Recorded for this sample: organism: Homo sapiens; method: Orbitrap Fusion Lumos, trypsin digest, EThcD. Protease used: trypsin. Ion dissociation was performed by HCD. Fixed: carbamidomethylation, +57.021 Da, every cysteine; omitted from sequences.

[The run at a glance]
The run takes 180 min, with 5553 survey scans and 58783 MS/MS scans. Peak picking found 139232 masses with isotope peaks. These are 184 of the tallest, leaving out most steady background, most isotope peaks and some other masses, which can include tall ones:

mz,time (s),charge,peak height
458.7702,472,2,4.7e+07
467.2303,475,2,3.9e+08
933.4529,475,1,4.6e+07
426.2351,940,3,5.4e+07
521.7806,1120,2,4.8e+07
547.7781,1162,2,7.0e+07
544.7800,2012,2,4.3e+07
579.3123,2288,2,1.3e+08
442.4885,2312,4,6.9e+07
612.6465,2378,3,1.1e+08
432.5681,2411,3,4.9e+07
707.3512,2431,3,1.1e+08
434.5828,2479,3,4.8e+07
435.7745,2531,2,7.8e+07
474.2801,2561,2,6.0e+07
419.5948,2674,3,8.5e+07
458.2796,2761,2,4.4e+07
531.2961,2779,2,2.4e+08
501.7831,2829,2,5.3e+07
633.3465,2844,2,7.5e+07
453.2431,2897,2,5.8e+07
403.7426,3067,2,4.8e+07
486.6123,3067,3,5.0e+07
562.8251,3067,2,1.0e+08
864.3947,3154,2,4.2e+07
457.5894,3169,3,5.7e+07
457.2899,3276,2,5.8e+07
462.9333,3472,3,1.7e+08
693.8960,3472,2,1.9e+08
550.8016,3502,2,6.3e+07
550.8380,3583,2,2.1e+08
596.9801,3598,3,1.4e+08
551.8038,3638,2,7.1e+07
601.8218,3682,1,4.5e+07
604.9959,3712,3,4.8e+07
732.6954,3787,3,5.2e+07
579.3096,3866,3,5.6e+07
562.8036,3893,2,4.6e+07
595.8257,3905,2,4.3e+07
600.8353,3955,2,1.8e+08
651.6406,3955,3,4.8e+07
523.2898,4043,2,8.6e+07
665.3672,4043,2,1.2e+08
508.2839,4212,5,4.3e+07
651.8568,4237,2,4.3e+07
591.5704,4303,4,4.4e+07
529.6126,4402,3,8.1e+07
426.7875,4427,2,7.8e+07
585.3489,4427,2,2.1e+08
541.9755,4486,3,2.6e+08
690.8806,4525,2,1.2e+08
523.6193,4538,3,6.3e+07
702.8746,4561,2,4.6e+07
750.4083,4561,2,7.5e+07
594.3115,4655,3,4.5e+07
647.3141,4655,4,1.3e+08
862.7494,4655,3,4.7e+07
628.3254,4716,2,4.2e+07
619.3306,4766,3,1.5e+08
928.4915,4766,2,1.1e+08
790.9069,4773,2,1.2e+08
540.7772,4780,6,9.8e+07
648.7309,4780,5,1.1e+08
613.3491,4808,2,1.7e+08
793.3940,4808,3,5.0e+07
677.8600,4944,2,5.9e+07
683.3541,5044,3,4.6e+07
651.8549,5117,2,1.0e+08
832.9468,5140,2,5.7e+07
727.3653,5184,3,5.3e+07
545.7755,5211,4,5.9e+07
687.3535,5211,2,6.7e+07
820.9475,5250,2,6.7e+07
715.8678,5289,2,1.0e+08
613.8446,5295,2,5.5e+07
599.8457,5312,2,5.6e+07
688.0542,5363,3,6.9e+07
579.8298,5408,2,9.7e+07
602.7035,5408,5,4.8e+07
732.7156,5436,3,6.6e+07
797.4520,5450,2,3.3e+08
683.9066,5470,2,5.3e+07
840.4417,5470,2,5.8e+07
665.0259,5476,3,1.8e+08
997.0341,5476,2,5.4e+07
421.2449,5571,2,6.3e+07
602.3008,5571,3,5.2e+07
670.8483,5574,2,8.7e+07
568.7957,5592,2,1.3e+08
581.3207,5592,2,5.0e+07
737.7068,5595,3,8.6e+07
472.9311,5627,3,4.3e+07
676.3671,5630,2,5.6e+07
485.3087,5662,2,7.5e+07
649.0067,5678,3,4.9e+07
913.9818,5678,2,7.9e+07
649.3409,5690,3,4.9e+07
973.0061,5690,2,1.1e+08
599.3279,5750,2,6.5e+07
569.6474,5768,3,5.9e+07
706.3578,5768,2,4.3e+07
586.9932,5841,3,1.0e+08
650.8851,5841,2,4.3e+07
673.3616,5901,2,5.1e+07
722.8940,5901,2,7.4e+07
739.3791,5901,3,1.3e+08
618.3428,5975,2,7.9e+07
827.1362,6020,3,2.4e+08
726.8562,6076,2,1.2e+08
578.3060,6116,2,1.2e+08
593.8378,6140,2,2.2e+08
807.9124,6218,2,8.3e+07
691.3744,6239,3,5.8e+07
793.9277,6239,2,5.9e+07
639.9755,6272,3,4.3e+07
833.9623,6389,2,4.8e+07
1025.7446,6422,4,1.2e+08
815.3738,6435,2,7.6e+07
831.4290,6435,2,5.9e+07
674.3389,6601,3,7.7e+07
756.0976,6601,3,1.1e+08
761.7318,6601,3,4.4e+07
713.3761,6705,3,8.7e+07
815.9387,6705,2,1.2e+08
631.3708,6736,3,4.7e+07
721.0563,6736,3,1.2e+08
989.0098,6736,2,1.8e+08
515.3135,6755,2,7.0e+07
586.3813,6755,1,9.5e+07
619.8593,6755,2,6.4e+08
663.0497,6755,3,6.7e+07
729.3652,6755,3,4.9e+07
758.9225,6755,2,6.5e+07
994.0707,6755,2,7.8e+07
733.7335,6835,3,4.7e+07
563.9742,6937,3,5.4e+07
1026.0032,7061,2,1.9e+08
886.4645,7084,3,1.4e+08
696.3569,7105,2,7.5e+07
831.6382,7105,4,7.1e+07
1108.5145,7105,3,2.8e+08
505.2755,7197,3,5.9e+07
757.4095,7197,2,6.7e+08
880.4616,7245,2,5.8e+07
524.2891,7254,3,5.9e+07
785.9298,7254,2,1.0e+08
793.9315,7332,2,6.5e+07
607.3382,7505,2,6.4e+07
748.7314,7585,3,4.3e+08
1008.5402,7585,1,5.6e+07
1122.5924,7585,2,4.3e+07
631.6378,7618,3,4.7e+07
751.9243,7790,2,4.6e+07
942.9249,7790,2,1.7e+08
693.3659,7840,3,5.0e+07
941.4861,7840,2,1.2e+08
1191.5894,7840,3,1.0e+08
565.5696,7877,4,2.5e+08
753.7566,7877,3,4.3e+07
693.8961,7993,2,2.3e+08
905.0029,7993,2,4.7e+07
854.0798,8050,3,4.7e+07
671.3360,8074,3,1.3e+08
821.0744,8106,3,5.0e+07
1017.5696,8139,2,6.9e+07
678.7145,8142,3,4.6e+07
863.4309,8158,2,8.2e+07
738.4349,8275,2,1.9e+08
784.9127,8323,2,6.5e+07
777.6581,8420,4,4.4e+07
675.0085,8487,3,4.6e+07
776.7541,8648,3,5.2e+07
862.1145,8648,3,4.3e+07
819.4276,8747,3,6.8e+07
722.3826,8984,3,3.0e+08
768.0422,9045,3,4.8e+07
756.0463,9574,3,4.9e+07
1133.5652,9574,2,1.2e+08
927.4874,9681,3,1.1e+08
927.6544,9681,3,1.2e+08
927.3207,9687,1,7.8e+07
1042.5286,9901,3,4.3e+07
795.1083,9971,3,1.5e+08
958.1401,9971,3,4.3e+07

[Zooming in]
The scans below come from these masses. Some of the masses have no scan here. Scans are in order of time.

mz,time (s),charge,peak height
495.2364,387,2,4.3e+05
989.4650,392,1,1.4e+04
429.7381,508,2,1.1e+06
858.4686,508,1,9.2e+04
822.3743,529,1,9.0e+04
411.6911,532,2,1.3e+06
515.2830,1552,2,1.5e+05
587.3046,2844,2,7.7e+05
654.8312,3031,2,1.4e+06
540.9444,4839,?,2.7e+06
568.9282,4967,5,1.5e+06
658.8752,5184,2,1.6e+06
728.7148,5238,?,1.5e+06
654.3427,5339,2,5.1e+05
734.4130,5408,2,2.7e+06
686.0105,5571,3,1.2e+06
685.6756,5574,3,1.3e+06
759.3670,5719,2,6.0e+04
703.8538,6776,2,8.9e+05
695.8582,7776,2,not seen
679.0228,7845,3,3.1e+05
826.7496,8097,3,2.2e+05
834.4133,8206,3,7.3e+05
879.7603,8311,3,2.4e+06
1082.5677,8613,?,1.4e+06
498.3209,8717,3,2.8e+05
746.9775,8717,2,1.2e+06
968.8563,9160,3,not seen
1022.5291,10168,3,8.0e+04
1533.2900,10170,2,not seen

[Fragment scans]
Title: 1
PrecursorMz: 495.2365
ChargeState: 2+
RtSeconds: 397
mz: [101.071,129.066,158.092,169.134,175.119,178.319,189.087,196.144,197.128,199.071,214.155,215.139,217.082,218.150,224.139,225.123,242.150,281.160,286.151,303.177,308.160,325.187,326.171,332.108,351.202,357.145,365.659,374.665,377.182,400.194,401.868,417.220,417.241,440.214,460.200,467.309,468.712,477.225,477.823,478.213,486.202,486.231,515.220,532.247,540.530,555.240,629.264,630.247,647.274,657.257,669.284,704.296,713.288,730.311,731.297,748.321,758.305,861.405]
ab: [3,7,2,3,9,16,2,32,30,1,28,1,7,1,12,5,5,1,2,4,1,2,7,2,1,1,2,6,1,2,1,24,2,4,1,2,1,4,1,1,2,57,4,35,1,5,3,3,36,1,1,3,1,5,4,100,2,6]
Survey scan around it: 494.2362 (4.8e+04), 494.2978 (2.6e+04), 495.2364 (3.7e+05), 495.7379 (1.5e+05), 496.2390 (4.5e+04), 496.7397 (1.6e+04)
Explained peaks:
175.119 y_1
303.177 y_2
417.220 y_3
532.247 y_4
647.274 y_5
748.321 y_6
374.665 y_6++
861.405 y_7
242.150 b_2
158.092 y_1-NH3
286.151 y_2-NH3
400.194 y_3-NH3
515.220 y_4-NH3
629.264 y_5-H2O
630.247 y_5-NH3
730.311 y_6-H2O
731.297 y_6-NH3
365.659 y_6-H2O++
224.139 b_2-H2O
225.123 b_2-NH3
325.187 b_3-H2O
326.171 b_3-NH3
440.214 b_4-H2O
555.240 b_5-H2O
669.284 b_6-H2O
101.071 a_1
214.155 a_2
486.231 p-H2O++
189.087 int. TD-CO
197.128 int. IT-H2O
199.071 int. TD-H2O
215.139 int. IT
217.082 int. TD
332.108 int. TDD
Putative IDs:
1) QITDDNQR: near certain, 99%

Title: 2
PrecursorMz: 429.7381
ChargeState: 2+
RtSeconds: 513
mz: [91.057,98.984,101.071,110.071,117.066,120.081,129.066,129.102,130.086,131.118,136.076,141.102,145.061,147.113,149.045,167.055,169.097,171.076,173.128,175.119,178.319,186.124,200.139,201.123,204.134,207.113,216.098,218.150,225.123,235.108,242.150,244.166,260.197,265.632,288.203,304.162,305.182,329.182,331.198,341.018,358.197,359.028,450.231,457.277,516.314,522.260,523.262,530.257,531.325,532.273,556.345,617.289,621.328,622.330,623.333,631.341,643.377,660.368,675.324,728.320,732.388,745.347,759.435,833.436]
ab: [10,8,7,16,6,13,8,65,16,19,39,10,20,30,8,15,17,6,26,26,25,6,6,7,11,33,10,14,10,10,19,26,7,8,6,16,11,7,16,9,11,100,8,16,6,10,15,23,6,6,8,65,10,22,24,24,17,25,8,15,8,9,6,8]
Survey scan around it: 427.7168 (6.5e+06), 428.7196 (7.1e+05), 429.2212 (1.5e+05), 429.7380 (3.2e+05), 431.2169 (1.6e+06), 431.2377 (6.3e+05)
Explained peaks:
147.113 y_1
244.166 y_2
457.277 y_5
556.345 y_6
643.377 y_7
216.098 b_3
129.102 y_1-H2O
130.086 y_1-NH3
Putative IDs:
1) GGTSVAAAPK: very likely, 85%
Probably mixed in: LQSPEER, 2+, precursor 429.72. Ions: y_1 175.119, b_2 242.150, y_2 304.162, b_3 329.182, y_4 530.257, y_5 617.289, y_6 745.347

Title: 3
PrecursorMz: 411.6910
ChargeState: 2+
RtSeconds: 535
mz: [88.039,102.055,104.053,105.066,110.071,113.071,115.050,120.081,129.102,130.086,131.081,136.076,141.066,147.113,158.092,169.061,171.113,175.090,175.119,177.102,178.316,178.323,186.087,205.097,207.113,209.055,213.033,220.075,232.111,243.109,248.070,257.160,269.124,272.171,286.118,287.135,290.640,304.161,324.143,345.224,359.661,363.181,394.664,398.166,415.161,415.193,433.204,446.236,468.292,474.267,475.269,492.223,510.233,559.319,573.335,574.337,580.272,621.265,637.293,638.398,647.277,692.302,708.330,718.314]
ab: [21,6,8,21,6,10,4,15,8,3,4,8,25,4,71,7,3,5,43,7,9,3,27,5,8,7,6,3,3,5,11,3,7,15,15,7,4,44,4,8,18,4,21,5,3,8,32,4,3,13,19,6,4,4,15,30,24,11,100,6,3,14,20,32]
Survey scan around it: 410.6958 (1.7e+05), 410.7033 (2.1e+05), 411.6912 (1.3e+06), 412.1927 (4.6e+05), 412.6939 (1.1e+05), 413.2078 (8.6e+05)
Explained peaks:
175.119 y_1
304.161 y_2
433.204 y_3
580.272 y_4
290.640 y_4++
637.293 y_5
708.330 y_6
186.087 b_2
243.109 b_3
287.135 y_2-NH3
415.193 y_3-H2O
169.061 b_2-NH3
158.092 a_2
177.102 int. GF-CO
205.097 int. GF
102.055 immonium E
120.081 immonium F
Putative IDs:
1) NAGFEER: near certain, 99%

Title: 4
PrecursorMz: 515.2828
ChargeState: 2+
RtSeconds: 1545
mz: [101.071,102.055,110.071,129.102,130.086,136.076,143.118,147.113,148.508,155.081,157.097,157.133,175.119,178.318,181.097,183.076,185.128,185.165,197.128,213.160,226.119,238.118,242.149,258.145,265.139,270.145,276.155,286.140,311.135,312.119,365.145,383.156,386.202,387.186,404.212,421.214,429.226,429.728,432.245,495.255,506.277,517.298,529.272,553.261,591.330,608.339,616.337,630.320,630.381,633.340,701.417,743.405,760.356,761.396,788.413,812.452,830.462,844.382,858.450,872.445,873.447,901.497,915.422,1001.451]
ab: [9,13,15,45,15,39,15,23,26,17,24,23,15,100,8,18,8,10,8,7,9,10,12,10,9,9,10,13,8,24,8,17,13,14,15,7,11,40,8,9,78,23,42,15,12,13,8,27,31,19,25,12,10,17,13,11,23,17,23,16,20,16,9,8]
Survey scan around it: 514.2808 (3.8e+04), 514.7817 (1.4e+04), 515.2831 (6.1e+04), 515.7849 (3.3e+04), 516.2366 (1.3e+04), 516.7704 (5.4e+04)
Explained peaks:
147.113 y_1
276.155 y_2
404.212 y_3
517.298 y_4
630.381 y_5
701.417 y_6
830.462 y_7
901.497 y_8
129.102 y_1-H2O
130.086 y_1-NH3
258.145 y_2-H2O
386.202 y_3-H2O
387.186 y_3-NH3
812.452 y_7-H2O
183.076 b_2-NH3
311.135 b_3-H2O
312.119 b_3-NH3
383.156 b_4-NH3
495.255 b_5-H2O
608.339 b_6-H2O
101.071 a_1
506.277 p-H2O++
102.055 immonium E
Putative IDs:
1) QAEALLQEK: near certain, 99%

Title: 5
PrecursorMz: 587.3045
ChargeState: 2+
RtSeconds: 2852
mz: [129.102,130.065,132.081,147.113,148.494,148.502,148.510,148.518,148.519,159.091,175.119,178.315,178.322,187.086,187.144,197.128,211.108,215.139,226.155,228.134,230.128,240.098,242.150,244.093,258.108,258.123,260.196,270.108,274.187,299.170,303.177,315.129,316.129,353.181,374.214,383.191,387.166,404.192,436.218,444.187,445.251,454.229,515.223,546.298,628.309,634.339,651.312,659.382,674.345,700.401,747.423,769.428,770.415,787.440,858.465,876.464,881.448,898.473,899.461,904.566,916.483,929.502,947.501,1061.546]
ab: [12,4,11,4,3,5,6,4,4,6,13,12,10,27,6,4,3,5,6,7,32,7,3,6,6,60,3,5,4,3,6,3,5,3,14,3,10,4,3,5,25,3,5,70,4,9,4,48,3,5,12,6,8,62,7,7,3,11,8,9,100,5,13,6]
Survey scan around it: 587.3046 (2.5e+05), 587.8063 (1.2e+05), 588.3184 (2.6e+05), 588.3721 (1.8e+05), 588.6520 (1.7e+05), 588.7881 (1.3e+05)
Explained peaks:
175.119 y_1
303.177 y_2
374.214 y_3
445.251 y_4
546.298 y_5
659.382 y_6
787.440 y_7
916.483 y_8
258.123 b_2
387.166 b_3
515.223 b_4
628.309 b_5
769.428 y_7-H2O
770.415 y_7-NH3
898.473 y_8-H2O
899.461 y_8-NH3
230.128 a_2
187.144 int. LT-CO
197.128 int. LT-H2O
215.139 int. LT
240.098 int. EQ-H2O
242.150 int. QL
258.108 int. EQ
316.129 int. WE
444.187 int. WEQ
159.091 immonium W
Putative IDs:
1) AWEQLTAAQR: near certain, 99%

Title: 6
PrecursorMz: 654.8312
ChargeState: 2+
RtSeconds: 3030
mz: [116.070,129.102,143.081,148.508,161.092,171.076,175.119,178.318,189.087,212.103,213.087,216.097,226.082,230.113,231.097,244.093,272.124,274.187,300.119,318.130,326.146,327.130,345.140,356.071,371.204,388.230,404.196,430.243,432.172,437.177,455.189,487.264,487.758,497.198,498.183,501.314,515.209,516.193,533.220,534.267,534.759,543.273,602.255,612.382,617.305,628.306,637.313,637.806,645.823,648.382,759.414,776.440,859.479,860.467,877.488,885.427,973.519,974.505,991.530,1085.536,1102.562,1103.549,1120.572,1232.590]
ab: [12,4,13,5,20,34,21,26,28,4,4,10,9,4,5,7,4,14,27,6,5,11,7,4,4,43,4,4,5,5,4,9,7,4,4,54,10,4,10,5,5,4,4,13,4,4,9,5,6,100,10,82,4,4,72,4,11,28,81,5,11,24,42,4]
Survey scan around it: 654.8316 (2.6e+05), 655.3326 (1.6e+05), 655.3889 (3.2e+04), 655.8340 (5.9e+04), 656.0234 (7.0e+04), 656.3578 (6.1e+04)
Explained peaks:
175.119 y_1
274.187 y_2
388.230 y_3
501.314 y_4
648.382 y_5
776.440 y_6
877.488 y_7
991.530 y_8
1120.572 y_9
189.087 b_2
318.130 b_3
432.172 b_4
533.220 b_5
371.204 y_3-NH3
759.414 y_6-NH3
859.479 y_7-H2O
860.467 y_7-NH3
430.243 y_7-H2O++
973.519 y_8-H2O
974.505 y_8-NH3
487.264 y_8-H2O++
487.758 y_8-NH3++
1102.562 y_9-H2O
1103.549 y_9-NH3
171.076 b_2-H2O
300.119 b_3-H2O
515.209 b_5-H2O
516.193 b_5-NH3
161.092 a_2
645.823 p-H2O++
212.103 int. TQ-H2O
213.087 int. TE-H2O
216.097 int. NT
226.082 int. EN-H2O
230.113 int. TQ
231.097 int. TE
244.093 int. EN
327.130 int. TEN-H2O
345.140 int. TEN
Putative IDs:
1) STENTQFLNVR: near certain, 99%

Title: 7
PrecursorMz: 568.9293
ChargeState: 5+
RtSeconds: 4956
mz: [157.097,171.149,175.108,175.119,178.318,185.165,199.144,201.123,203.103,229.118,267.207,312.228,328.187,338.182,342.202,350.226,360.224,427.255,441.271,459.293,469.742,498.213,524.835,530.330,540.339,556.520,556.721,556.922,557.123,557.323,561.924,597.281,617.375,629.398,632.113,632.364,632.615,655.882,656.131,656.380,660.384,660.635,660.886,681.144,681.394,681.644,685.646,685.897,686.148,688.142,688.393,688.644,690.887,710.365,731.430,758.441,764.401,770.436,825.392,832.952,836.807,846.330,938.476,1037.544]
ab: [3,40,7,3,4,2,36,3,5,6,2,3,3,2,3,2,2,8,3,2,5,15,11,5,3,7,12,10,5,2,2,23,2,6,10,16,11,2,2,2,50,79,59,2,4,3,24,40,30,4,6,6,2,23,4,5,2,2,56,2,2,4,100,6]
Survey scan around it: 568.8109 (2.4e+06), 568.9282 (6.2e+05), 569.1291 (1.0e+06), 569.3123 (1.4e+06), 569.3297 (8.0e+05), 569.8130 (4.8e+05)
Explained peaks:
175.119 y_1
524.835 y_9++
350.226 y_9+++
617.375 y_11++
731.430 y_13++
203.103 b_2
832.952 b_15++
175.108 a_2
Putative IDs:
1) TTLTVIRPRPEDVEGQPILRPLPSR: very likely, 90%

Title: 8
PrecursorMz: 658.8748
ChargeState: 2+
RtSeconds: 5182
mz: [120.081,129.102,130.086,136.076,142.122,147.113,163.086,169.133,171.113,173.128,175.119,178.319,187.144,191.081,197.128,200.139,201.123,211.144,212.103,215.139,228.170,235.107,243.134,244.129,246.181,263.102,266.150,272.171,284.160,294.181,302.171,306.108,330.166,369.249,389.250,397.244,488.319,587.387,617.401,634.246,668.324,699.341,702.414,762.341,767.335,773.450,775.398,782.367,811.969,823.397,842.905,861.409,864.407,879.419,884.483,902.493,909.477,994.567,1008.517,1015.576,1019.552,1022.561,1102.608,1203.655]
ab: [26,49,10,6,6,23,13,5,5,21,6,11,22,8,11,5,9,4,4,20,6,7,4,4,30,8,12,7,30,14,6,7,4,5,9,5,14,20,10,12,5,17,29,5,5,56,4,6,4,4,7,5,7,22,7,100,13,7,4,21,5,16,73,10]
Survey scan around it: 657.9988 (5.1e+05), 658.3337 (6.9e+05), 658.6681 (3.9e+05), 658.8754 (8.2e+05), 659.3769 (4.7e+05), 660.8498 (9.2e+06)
Explained peaks:
175.119 y_1
389.250 y_3
488.319 y_4
587.387 y_5
702.414 y_6
773.450 y_7
902.493 y_8
1015.576 y_9
1102.608 y_10
1203.655 y_11
215.139 b_2
302.171 b_3
884.483 y_8-H2O
197.128 b_2-H2O
284.160 b_3-H2O
397.244 b_4-H2O
187.144 a_2
173.128 int. SI-CO
201.123 int. SI
243.134 int. IE
330.166 int. SIE
Putative IDs:
1) LTSIEADVVTLR: near certain, 99%

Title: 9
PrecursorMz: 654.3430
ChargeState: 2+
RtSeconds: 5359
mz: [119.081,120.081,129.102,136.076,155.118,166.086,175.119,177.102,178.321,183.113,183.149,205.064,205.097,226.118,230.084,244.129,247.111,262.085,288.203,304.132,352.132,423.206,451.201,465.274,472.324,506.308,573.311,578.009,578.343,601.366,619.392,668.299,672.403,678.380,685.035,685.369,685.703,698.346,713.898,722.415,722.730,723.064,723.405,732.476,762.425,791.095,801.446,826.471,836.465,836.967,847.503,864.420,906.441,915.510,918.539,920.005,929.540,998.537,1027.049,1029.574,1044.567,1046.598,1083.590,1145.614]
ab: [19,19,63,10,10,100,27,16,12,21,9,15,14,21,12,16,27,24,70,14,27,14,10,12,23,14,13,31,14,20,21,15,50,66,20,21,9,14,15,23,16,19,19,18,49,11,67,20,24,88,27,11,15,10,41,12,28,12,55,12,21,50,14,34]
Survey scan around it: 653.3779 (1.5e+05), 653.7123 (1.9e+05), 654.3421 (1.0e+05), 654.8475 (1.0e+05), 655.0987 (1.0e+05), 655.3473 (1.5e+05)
Explained peaks:
175.119 y_1
506.308 y_4
619.392 y_5
732.476 y_6
847.503 y_7
918.539 y_8
1046.598 y_9
262.085 b_2
1029.574 y_9-NH3
120.081 immonium F
Putative IDs:
1) TCQADIIFLAR: near certain, 99%
Probably mixed in: VM[Oxidation]GFIGGTADKPAPITDKEAEAILR, 4+, precursor 654.85. Ions: b_2 247.111, y_2 288.203, b_3 304.132, b_4 451.201, y_4 472.324, y_5 601.366, y_6 672.403, y_7 801.446, y_8 929.540, y_9 1044.567, y_10 1145.614

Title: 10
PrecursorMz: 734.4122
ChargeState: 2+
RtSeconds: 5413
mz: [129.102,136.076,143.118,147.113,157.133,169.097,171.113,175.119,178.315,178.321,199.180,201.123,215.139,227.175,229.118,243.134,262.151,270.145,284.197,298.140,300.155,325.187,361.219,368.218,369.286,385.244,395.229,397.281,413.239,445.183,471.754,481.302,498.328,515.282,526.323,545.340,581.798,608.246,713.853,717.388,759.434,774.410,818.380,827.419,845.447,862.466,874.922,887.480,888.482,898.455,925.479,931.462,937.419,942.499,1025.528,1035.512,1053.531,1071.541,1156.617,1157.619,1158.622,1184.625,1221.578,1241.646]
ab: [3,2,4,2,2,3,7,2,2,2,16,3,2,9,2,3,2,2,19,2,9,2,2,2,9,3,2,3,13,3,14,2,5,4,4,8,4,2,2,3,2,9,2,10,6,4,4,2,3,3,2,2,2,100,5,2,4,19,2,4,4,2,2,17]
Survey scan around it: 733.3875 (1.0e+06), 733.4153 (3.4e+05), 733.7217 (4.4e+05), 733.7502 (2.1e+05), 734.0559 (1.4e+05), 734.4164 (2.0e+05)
Explained peaks:
175.119 y_1
262.151 y_2
361.219 y_3
545.340 y_5
717.388 y_7
774.410 y_8
845.447 y_9
942.499 y_10
471.754 y_10++
1071.541 y_11
1184.625 y_12
1241.646 y_13
227.175 b_2
284.197 b_3
397.281 b_4
526.323 b_5
925.479 y_10-NH3
1053.531 y_11-H2O
199.180 a_2
369.286 a_4
498.328 a_5
143.118 int. IG-CO
169.097 int. PA
171.113 int. IG
243.134 int. LE
298.140 int. EPA
300.155 int. GLE
413.239 int. IGLE
Putative IDs:
1) LIGLEPAGGDALVSR: likely, 75%
2) LIGLEPAGGDAIVSR: long shot, 25%
Probably mixed in: LTQILEDAVGEHAPPMVNNR, 3+, precursor 735.38. Ions: b_2 215.139, y_7 827.419, y_8 898.455, y_9 1035.512, y_11 1221.578

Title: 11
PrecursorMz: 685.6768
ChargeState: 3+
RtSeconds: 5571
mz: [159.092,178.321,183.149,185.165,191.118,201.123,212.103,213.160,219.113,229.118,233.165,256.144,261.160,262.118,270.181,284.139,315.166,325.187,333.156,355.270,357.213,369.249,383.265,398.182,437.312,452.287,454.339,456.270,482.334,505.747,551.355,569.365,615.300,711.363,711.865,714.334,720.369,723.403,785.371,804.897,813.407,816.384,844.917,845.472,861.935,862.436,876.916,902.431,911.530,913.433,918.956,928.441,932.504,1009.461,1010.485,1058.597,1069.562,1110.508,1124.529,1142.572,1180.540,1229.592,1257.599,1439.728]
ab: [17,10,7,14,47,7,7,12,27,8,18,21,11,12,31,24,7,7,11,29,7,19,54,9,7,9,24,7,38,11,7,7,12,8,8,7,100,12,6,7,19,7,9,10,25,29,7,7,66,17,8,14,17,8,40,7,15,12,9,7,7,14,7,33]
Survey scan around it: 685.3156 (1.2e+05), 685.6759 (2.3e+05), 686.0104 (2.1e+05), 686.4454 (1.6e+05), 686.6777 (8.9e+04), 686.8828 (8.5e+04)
Explained peaks:
845.472 y_8
932.504 y_9
1069.562 y_10
1229.592 y_11
615.300 y_11++
1439.728 y_13
720.369 y_13++
813.407 y_14++
861.935 y_15++
918.956 y_16++
219.113 b_2
333.156 b_3
711.363 y_13-H2O++
804.897 y_14-NH3++
191.118 a_2
398.182 int. NPW
159.092 immonium W
711.865 y_13-H2O++ M+1
862.436 y_15++ M+1
Putative IDs:
1) AFNPWPICHSTLNGEALK: very likely, 90%

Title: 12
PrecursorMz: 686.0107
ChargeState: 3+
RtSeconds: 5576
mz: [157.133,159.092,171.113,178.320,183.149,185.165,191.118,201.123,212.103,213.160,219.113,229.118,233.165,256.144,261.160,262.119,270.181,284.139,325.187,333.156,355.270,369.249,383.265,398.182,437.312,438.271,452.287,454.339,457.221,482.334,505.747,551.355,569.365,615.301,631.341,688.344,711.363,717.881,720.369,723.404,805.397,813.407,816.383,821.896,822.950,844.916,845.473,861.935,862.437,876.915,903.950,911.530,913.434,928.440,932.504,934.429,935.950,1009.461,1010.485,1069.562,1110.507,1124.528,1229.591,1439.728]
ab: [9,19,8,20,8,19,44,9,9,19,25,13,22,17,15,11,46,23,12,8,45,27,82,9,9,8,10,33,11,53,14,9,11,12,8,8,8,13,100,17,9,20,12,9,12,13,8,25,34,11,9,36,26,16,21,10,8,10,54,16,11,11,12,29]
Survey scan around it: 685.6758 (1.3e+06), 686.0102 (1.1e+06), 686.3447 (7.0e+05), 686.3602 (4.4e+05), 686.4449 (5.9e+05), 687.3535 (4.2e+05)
Explained peaks:
631.341 y_6
845.473 y_8
932.504 y_9
1069.562 y_10
1229.591 y_11
615.301 y_11++
1439.728 y_13
720.369 y_13++
813.407 y_14++
861.935 y_15++
219.113 b_2
333.156 b_3
711.363 y_13-H2O++
191.118 a_2
398.182 int. NPW
159.092 immonium W
862.437 y_15++ M+1
Putative IDs:
1) AFNPWPICHSTLNGEALK with an M+1 precursor: near certain, 99%

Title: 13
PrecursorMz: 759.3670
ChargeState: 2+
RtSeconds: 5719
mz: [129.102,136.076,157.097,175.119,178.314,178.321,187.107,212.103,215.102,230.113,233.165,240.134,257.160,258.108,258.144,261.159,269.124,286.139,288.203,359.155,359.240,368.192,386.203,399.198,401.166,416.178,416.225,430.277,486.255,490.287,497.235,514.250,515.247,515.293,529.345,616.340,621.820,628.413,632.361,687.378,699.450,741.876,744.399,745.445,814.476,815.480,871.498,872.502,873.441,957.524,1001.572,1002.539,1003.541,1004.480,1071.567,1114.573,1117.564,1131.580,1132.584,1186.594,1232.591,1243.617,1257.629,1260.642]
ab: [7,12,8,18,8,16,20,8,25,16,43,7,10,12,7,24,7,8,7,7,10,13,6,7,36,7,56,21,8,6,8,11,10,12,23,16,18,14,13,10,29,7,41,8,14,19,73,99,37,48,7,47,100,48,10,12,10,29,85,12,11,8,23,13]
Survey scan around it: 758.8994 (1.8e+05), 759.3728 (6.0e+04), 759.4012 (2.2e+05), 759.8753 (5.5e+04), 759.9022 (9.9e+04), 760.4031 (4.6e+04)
Explained peaks:
175.119 y_1
416.225 y_4
515.293 y_5
616.340 y_6
687.378 y_7
744.399 y_8
873.441 y_9
1004.480 y_10
1117.564 y_11
1232.591 y_12
215.102 b_2
286.139 b_3
401.166 b_4
514.250 b_5
399.198 y_4-NH3
187.107 a_2
258.144 a_3
486.255 a_5
212.103 int. GAT-H2O
230.113 int. GAT
258.108 int. EGA
359.155 int. EGAT
Putative IDs:
1) DVADIMEGATVPGSR: near certain, 99%
Probably mixed in: VGTQEMGDAVVAALR, 2+, precursor 758.89. Ions: b_2 157.097, y_2 288.203, y_3 359.240, b_4 386.203, y_4 430.277, b_5 515.247, y_5 529.345, y_6 628.413, y_7 699.450, y_8 814.476, y_9 871.498, y_10 1002.539, y_11 1131.580

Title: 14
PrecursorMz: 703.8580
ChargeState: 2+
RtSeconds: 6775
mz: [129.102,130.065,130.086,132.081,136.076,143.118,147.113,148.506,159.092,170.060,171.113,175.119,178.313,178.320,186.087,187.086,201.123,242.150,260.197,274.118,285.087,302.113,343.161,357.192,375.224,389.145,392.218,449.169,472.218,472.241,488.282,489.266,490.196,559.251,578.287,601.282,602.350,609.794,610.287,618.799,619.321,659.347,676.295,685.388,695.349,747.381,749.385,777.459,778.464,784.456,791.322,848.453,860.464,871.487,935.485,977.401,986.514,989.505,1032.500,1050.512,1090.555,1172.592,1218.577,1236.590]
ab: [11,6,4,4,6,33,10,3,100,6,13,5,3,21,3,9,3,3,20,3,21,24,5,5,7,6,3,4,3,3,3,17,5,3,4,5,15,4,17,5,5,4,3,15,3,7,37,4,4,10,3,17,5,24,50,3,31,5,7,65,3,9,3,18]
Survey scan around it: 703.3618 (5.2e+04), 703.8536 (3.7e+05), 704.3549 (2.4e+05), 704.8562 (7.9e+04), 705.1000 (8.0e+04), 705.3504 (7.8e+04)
Explained peaks:
147.113 y_1
260.197 y_2
375.224 y_3
489.266 y_4
602.350 y_5
749.385 y_6
848.453 y_7
935.485 y_8
1050.512 y_9
1236.590 y_10
618.799 y_10++
171.113 b_2
357.192 b_3
472.218 b_4
559.251 b_5
129.102 y_1-H2O
130.086 y_1-NH3
472.241 y_4-NH3
685.388 y_6-CH4SO
784.456 y_7-CH4SO
871.487 y_8-CH4SO
986.514 y_9-CH4SO
1172.592 y_10-CH4SO
1218.577 y_10-H2O
609.794 y_10-H2O++
610.287 y_10-NH3++
143.118 a_2
274.118 int. WD-CO
302.113 int. WD
343.161 int. IND
389.145 int. WDS
449.169 int. DSVM[Oxidation]
490.196 int. M[Oxidation]IND
159.092 immonium W
Putative IDs:
1) GLWDSVM[Oxidation]INDLK: very likely, 90%

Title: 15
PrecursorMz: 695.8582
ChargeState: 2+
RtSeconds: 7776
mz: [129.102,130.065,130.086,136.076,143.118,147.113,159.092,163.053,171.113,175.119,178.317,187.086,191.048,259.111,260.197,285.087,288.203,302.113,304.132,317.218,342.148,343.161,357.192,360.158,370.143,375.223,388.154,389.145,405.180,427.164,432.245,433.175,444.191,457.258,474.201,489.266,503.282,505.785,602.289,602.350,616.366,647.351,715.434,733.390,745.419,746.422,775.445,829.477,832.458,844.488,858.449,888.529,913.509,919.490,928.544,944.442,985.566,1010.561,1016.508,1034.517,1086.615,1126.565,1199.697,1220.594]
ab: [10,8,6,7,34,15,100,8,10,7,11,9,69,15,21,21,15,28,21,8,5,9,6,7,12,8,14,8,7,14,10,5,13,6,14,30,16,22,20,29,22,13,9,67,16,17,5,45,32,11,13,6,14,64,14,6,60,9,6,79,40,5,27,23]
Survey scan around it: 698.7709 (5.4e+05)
Compared with scan 14, this peptide measures about 16.00 Da lighter. Recurring here: scan 14's b_2, b_3, y_1, y_2, y_3, y_4 and y_5. Moved by the same mass: that scan's y_6 to 733.390, y_7 to 832.458, y_8 to 919.490, y_9 to 1034.517, y_10 to 1220.594.
Explained peaks:
147.113 y_1
260.197 y_2
375.223 y_3
489.266 y_4
602.350 y_5
733.390 y_6
832.458 y_7
919.490 y_8
1034.517 y_9
1220.594 y_10
171.113 b_2
357.192 b_3
129.102 y_1-H2O
130.086 y_1-NH3
1016.508 y_9-H2O
602.289 y_10-NH3++
143.118 a_2
302.113 int. WD
343.161 int. IND
389.145 int. WDS
433.175 int. DSVM
474.201 int. MIND
159.092 immonium W
Putative IDs:
1) GLWDSVMINDLK: near certain, 99%

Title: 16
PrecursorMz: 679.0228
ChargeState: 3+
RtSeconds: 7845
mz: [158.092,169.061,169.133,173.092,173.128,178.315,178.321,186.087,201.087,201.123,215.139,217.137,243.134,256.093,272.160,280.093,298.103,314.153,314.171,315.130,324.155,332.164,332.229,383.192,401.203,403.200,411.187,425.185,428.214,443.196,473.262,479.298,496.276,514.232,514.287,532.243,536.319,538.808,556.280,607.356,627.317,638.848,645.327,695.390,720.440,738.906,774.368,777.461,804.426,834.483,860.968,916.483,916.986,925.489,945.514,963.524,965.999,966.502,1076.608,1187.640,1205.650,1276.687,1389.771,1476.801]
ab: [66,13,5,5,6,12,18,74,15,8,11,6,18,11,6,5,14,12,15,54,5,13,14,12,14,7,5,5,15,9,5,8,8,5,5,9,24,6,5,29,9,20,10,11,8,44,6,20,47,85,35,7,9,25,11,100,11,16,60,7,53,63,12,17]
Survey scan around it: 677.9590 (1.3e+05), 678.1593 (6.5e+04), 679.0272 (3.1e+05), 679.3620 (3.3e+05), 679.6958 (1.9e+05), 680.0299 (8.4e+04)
Explained peaks:
332.229 y_3
479.298 y_4
536.319 y_5
607.356 y_6
720.440 y_7
777.461 y_8
834.483 y_9
963.524 y_10
1076.608 y_11
538.808 y_11++
1205.650 y_12
1276.687 y_13
638.848 y_13++
1389.771 y_14
695.390 y_14++
1476.801 y_15
738.906 y_15++
804.426 y_16++
860.968 y_17++
925.489 y_18++
186.087 b_2
315.130 b_3
428.214 b_4
945.514 y_10-H2O
473.262 y_10-H2O++
1187.640 y_12-H2O
916.483 y_18-H2O++
169.061 b_2-NH3
298.103 b_3-NH3
411.187 b_4-NH3
158.092 a_2
173.092 int. AE-CO
173.128 int. SL-CO
201.087 int. AE
201.123 int. SL
215.139 int. EL-CO
243.134 int. EL
272.160 int. SLA
314.153 int. LMS-H2O
314.171 int. AEL
332.164 int. LMS
401.203 int. SLAE
403.200 int. MSLA
916.986 y_18-H2O++ M+1
Putative IDs:
1) NAELMSLAEIEGGIAGFGKK: near certain, 99%

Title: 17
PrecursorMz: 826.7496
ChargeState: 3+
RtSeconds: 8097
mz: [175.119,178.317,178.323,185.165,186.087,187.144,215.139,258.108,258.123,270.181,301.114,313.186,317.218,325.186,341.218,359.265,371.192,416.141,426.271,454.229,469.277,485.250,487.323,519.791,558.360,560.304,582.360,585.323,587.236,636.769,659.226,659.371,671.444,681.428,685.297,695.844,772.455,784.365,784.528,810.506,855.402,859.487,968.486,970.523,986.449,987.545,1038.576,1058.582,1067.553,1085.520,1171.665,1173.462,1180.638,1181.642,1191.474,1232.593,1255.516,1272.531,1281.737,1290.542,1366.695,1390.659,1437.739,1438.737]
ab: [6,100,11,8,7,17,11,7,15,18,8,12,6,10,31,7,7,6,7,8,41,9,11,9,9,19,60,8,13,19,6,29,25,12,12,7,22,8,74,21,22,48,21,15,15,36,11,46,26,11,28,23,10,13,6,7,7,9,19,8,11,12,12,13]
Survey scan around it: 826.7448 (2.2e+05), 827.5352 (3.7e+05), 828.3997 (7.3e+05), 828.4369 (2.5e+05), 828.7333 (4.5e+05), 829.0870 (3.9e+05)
Explained peaks: none made
Putative IDs: unknown

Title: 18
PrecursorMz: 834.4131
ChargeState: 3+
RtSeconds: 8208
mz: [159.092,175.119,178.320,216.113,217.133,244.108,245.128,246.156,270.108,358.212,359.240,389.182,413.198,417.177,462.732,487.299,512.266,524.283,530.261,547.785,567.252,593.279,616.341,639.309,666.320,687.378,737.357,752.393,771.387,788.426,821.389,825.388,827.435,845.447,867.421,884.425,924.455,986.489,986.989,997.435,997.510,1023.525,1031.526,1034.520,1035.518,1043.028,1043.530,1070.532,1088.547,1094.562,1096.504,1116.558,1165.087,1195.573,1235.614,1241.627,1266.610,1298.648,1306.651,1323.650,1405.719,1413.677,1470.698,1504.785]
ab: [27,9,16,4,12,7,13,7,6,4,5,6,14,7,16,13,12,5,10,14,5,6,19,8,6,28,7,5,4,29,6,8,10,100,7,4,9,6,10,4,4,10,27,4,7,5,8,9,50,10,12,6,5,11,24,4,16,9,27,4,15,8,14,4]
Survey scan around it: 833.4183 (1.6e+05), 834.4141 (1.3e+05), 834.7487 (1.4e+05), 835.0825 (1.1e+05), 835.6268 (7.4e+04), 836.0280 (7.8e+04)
Explained peaks:
175.119 y_1
246.156 y_2
359.240 y_3
487.299 y_4
616.341 y_5
687.378 y_6
788.426 y_7
845.447 y_8
1031.526 y_9
1088.547 y_10
1235.614 y_11
1306.651 y_12
1405.719 y_13
1504.785 y_14
986.489 y_18++
1043.028 y_19++
1116.558 y_20++
1165.087 y_21++
270.108 b_3
417.177 b_4
530.261 b_5
997.435 b_9
1096.504 b_10
1195.573 b_11
1266.610 b_12
1413.677 b_13
1470.698 b_14
827.435 y_8-H2O
1070.532 y_10-H2O
1034.520 y_19-NH3++
389.182 a_4
216.113 int. GW-CO
217.133 int. PF-CO
244.108 int. GW
245.128 int. PF
358.212 int. PFI
159.092 immonium W
986.989 y_18++ M+1
1043.530 y_19++ M+1
Putative IDs:
1) GDPFINESHVVAFGWGTAEQLAR: near certain, 99%

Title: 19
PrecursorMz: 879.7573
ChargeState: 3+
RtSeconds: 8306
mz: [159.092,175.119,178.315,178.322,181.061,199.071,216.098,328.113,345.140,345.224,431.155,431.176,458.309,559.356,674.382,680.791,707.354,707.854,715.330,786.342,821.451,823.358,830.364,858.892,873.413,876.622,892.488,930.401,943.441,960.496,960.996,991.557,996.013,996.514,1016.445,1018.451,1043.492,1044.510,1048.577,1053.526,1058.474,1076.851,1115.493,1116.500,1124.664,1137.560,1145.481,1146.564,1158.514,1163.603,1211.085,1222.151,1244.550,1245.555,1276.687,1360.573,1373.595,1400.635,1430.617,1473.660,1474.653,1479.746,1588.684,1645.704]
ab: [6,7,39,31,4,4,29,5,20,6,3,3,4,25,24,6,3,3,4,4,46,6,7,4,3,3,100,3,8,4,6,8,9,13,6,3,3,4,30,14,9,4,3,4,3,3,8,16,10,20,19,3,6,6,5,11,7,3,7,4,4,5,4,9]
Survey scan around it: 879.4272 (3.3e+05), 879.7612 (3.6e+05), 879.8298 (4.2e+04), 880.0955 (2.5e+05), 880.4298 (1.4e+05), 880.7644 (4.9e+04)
Explained peaks: none made
Putative IDs: none found
Some peaks fit a peptide that may have been co-isolated: SQEWDAGRLDSDLDGVAFDTLAVR, 3+, precursor 879.43. Ions: y_1 175.119, b_2 216.098, b_3 345.140, y_3 345.224, y_4 458.309, y_5 559.356, y_6 674.382, y_7 821.451, y_8 892.488, b_8 930.401, y_9 991.557, b_9 1043.492, y_10 1048.577, b_10 1158.514, y_11 1163.603, b_11 1245.555, y_12 1276.687, b_12 1360.573, b_13 1473.660, b_14 1588.684, b_15 1645.704

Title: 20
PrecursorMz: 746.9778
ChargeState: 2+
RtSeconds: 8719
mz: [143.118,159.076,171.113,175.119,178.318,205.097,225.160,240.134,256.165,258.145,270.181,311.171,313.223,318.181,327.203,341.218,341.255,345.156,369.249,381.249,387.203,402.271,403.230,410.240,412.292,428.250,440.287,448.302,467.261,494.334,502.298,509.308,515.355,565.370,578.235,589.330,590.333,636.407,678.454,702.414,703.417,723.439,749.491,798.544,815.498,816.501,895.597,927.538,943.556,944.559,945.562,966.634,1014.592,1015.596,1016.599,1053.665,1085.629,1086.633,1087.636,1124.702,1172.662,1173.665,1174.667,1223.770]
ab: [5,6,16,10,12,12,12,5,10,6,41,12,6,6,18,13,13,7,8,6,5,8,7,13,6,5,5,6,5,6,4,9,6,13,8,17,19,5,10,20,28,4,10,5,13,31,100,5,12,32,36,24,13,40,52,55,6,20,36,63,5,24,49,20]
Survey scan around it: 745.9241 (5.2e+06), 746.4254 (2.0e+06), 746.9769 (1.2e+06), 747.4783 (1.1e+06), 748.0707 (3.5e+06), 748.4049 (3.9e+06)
Explained peaks:
402.271 y_4
515.355 y_5
798.544 y_8
895.597 y_9
448.302 y_9++
966.634 y_10
1053.665 y_11
1124.702 y_12
1223.770 y_13
171.113 b_2
270.181 b_3
369.249 b_4
440.287 b_5
313.223 y_3-H2O
509.308 b_6-H2O
143.118 a_2
341.255 a_4
412.292 a_5
240.134 int. VAS-H2O
256.165 int. GVV
258.145 int. VAS
327.203 int. GVVA
381.249 int. PGLL
494.334 int. PGLLL
565.370 int. PGLLLA
Putative IDs:
1) IGVVASAPGLLLALAK: near certain, 99%
Probably mixed in: FGLSAAQLLSVVER, 2+, precursor 745.42. Ions: y_1 175.119, b_2 205.097, b_3 318.181, y_3 403.230, y_4 502.298, y_5 589.330, y_6 702.414, y_7 815.498, y_8 943.556, y_9 1014.592, y_10 1085.629, y_11 1172.662

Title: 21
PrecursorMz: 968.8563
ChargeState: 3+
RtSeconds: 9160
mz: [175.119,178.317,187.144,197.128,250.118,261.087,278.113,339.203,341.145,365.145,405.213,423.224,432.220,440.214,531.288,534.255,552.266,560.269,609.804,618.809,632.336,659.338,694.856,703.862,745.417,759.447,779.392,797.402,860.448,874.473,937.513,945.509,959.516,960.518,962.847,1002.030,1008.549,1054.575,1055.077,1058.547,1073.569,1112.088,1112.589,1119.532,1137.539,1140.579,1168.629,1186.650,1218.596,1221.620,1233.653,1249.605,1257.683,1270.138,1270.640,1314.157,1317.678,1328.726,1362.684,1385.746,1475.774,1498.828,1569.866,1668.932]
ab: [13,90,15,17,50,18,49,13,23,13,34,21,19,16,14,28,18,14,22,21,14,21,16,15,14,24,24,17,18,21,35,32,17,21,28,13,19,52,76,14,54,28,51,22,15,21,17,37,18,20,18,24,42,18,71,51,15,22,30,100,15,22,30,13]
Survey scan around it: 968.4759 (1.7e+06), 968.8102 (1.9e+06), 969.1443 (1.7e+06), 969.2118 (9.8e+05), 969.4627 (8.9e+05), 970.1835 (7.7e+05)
Explained peaks:
175.119 y_1
759.447 y_7
874.473 y_8
945.509 y_9
1073.569 y_10
1186.650 y_11
1257.683 y_12
1328.726 y_13
1385.746 y_14
1498.828 y_15
1569.866 y_16
1668.932 y_17
1054.575 y_21++
1112.088 y_22++
1168.629 y_23++
339.203 b_3
797.402 b_7
1137.539 b_10
423.224 b_4-NH3
552.266 b_5-NH3
779.392 b_7-H2O
1119.532 b_10-H2O
1218.596 b_11-H2O
962.847 p-H2O+++
341.145 int. PDQ
440.214 int. PDQV
1055.077 y_21++ M+1
1112.589 y_22++ M+1
Putative IDs:
1) QPLTEIDPDQVVAIGAAIQADTLAGNKR: near certain, 99%
Probably mixed in: NYSPYYNTIDDLKDQIVDLTVGNNK, 3+, precursor 968.15. Ions: b_2 278.113, b_3 365.145, y_4 432.220, y_5 531.288, y_6 632.336, y_7 745.417, y_8 860.448, y_9 959.516

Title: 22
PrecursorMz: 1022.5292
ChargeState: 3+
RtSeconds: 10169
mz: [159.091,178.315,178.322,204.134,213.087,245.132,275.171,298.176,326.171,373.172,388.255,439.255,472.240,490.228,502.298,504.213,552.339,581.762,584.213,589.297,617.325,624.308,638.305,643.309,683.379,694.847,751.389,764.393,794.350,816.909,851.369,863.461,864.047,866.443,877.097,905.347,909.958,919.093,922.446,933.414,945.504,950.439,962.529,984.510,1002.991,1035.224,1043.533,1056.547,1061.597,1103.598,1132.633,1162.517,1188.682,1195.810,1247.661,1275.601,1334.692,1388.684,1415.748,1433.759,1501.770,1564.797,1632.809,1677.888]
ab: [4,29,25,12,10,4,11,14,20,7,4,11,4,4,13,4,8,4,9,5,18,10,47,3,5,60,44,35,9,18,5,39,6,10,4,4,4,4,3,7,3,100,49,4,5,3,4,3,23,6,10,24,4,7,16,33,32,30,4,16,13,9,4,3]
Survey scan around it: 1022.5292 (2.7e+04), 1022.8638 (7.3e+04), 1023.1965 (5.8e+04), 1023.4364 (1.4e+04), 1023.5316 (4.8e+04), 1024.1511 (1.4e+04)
Explained peaks:
204.134 y_2
275.171 y_3
388.255 y_4
502.298 y_5
617.325 y_6
764.393 y_7
863.461 y_8
962.529 y_9
1061.597 y_10
1132.633 y_11
1247.661 y_12
1334.692 y_13
1433.759 y_14
1564.797 y_15
1677.888 y_16
584.213 b_5
794.350 b_7
851.369 b_8
950.439 b_9
1162.517 b_11
1275.601 b_12
1388.684 b_13
1501.770 b_14
1632.809 b_15
945.504 y_9-NH3
1415.748 y_14-H2O
933.414 b_9-NH3
922.446 a_9
213.087 int. PD
245.132 int. LM
326.171 int. DPL
373.172 int. VSDA
439.255 int. PDIL
490.228 int. FDNL
552.339 int. PDILL
683.379 int. PDILLM
Putative IDs:
1) CPNPDPLGVPDILLMVSDAVVVFDNLAGK: very likely, 90%
2) PCNPDPLGVPDILLMVSDAVVVFDNLAGK: long shot, 10%

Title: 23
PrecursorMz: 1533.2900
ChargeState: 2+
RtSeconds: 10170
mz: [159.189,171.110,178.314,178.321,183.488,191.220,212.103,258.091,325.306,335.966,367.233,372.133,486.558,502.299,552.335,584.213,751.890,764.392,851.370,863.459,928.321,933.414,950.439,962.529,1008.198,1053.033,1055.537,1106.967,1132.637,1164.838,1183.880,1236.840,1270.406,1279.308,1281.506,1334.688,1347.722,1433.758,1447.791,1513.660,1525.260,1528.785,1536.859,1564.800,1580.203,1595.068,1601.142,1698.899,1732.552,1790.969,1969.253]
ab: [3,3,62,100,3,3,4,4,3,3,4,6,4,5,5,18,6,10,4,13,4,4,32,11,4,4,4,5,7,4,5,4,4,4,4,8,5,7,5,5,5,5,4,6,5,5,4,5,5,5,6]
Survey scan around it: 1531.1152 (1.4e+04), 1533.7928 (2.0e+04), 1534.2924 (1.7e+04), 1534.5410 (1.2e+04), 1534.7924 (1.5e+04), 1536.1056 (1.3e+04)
Same neutral mass as scan 22, in a different charge state and at about the same time. The peaks in common include scan 22's y_5, y_7, y_8, y_9, y_11, y_13, y_14 and y_15.
Explained peaks:
502.299 y_5
764.392 y_7
863.459 y_8
962.529 y_9
1132.637 y_11
1334.688 y_13
1433.758 y_14
1564.800 y_15
1790.969 y_17
1347.722 y_26++
258.091 b_2
372.133 b_3
584.213 b_5
851.370 b_8
950.439 b_9
933.414 b_9-NH3
367.233 int. PLGV
552.335 int. PDILL
Putative IDs:
1) CPNPDPLGVPDILLMVSDAVVVFDNLAGK: near certain, 99%

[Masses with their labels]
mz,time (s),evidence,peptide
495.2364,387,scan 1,QITDDNQR
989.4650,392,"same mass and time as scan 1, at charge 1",QITDDNQR
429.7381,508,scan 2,GGTSVAAAPK
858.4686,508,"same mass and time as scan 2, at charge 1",GGTSVAAAPK
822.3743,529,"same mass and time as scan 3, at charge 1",NAGFEER
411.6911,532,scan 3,NAGFEER
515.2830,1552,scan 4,QAEALLQEK
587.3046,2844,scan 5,AWEQLTAAQR
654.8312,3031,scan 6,STENTQFLNVR
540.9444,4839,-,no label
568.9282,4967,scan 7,TTLTVIRPRPEDVEGQPILRPLPSR
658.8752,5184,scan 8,LTSIEADVVTLR
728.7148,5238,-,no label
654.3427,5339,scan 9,TCQADIIFLAR
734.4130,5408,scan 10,LIGLEPAGGDALVSR (I or L uncertain)
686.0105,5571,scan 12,AFNPWPICHSTLNGEALK with an M+1 precursor
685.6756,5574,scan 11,AFNPWPICHSTLNGEALK
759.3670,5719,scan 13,DVADIMEGATVPGSR
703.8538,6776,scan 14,GLWDSVM[Oxidation]INDLK
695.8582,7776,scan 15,GLWDSVMINDLK
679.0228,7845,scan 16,NAELMSLAEIEGGIAGFGKK
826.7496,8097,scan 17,no label
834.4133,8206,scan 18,GDPFINESHVVAFGWGTAEQLAR
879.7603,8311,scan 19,no label
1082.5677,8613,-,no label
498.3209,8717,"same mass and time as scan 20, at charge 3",IGVVASAPGLLLALAK
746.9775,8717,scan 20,IGVVASAPGLLLALAK
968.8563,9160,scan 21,QPLTEIDPDQVVAIGAAIQADTLAGNKR
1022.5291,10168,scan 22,CPNPDPLGVPDILLMVSDAVVVFDNLAGK
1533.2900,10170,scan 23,CPNPDPLGVPDILLMVSDAVVVFDNLAGK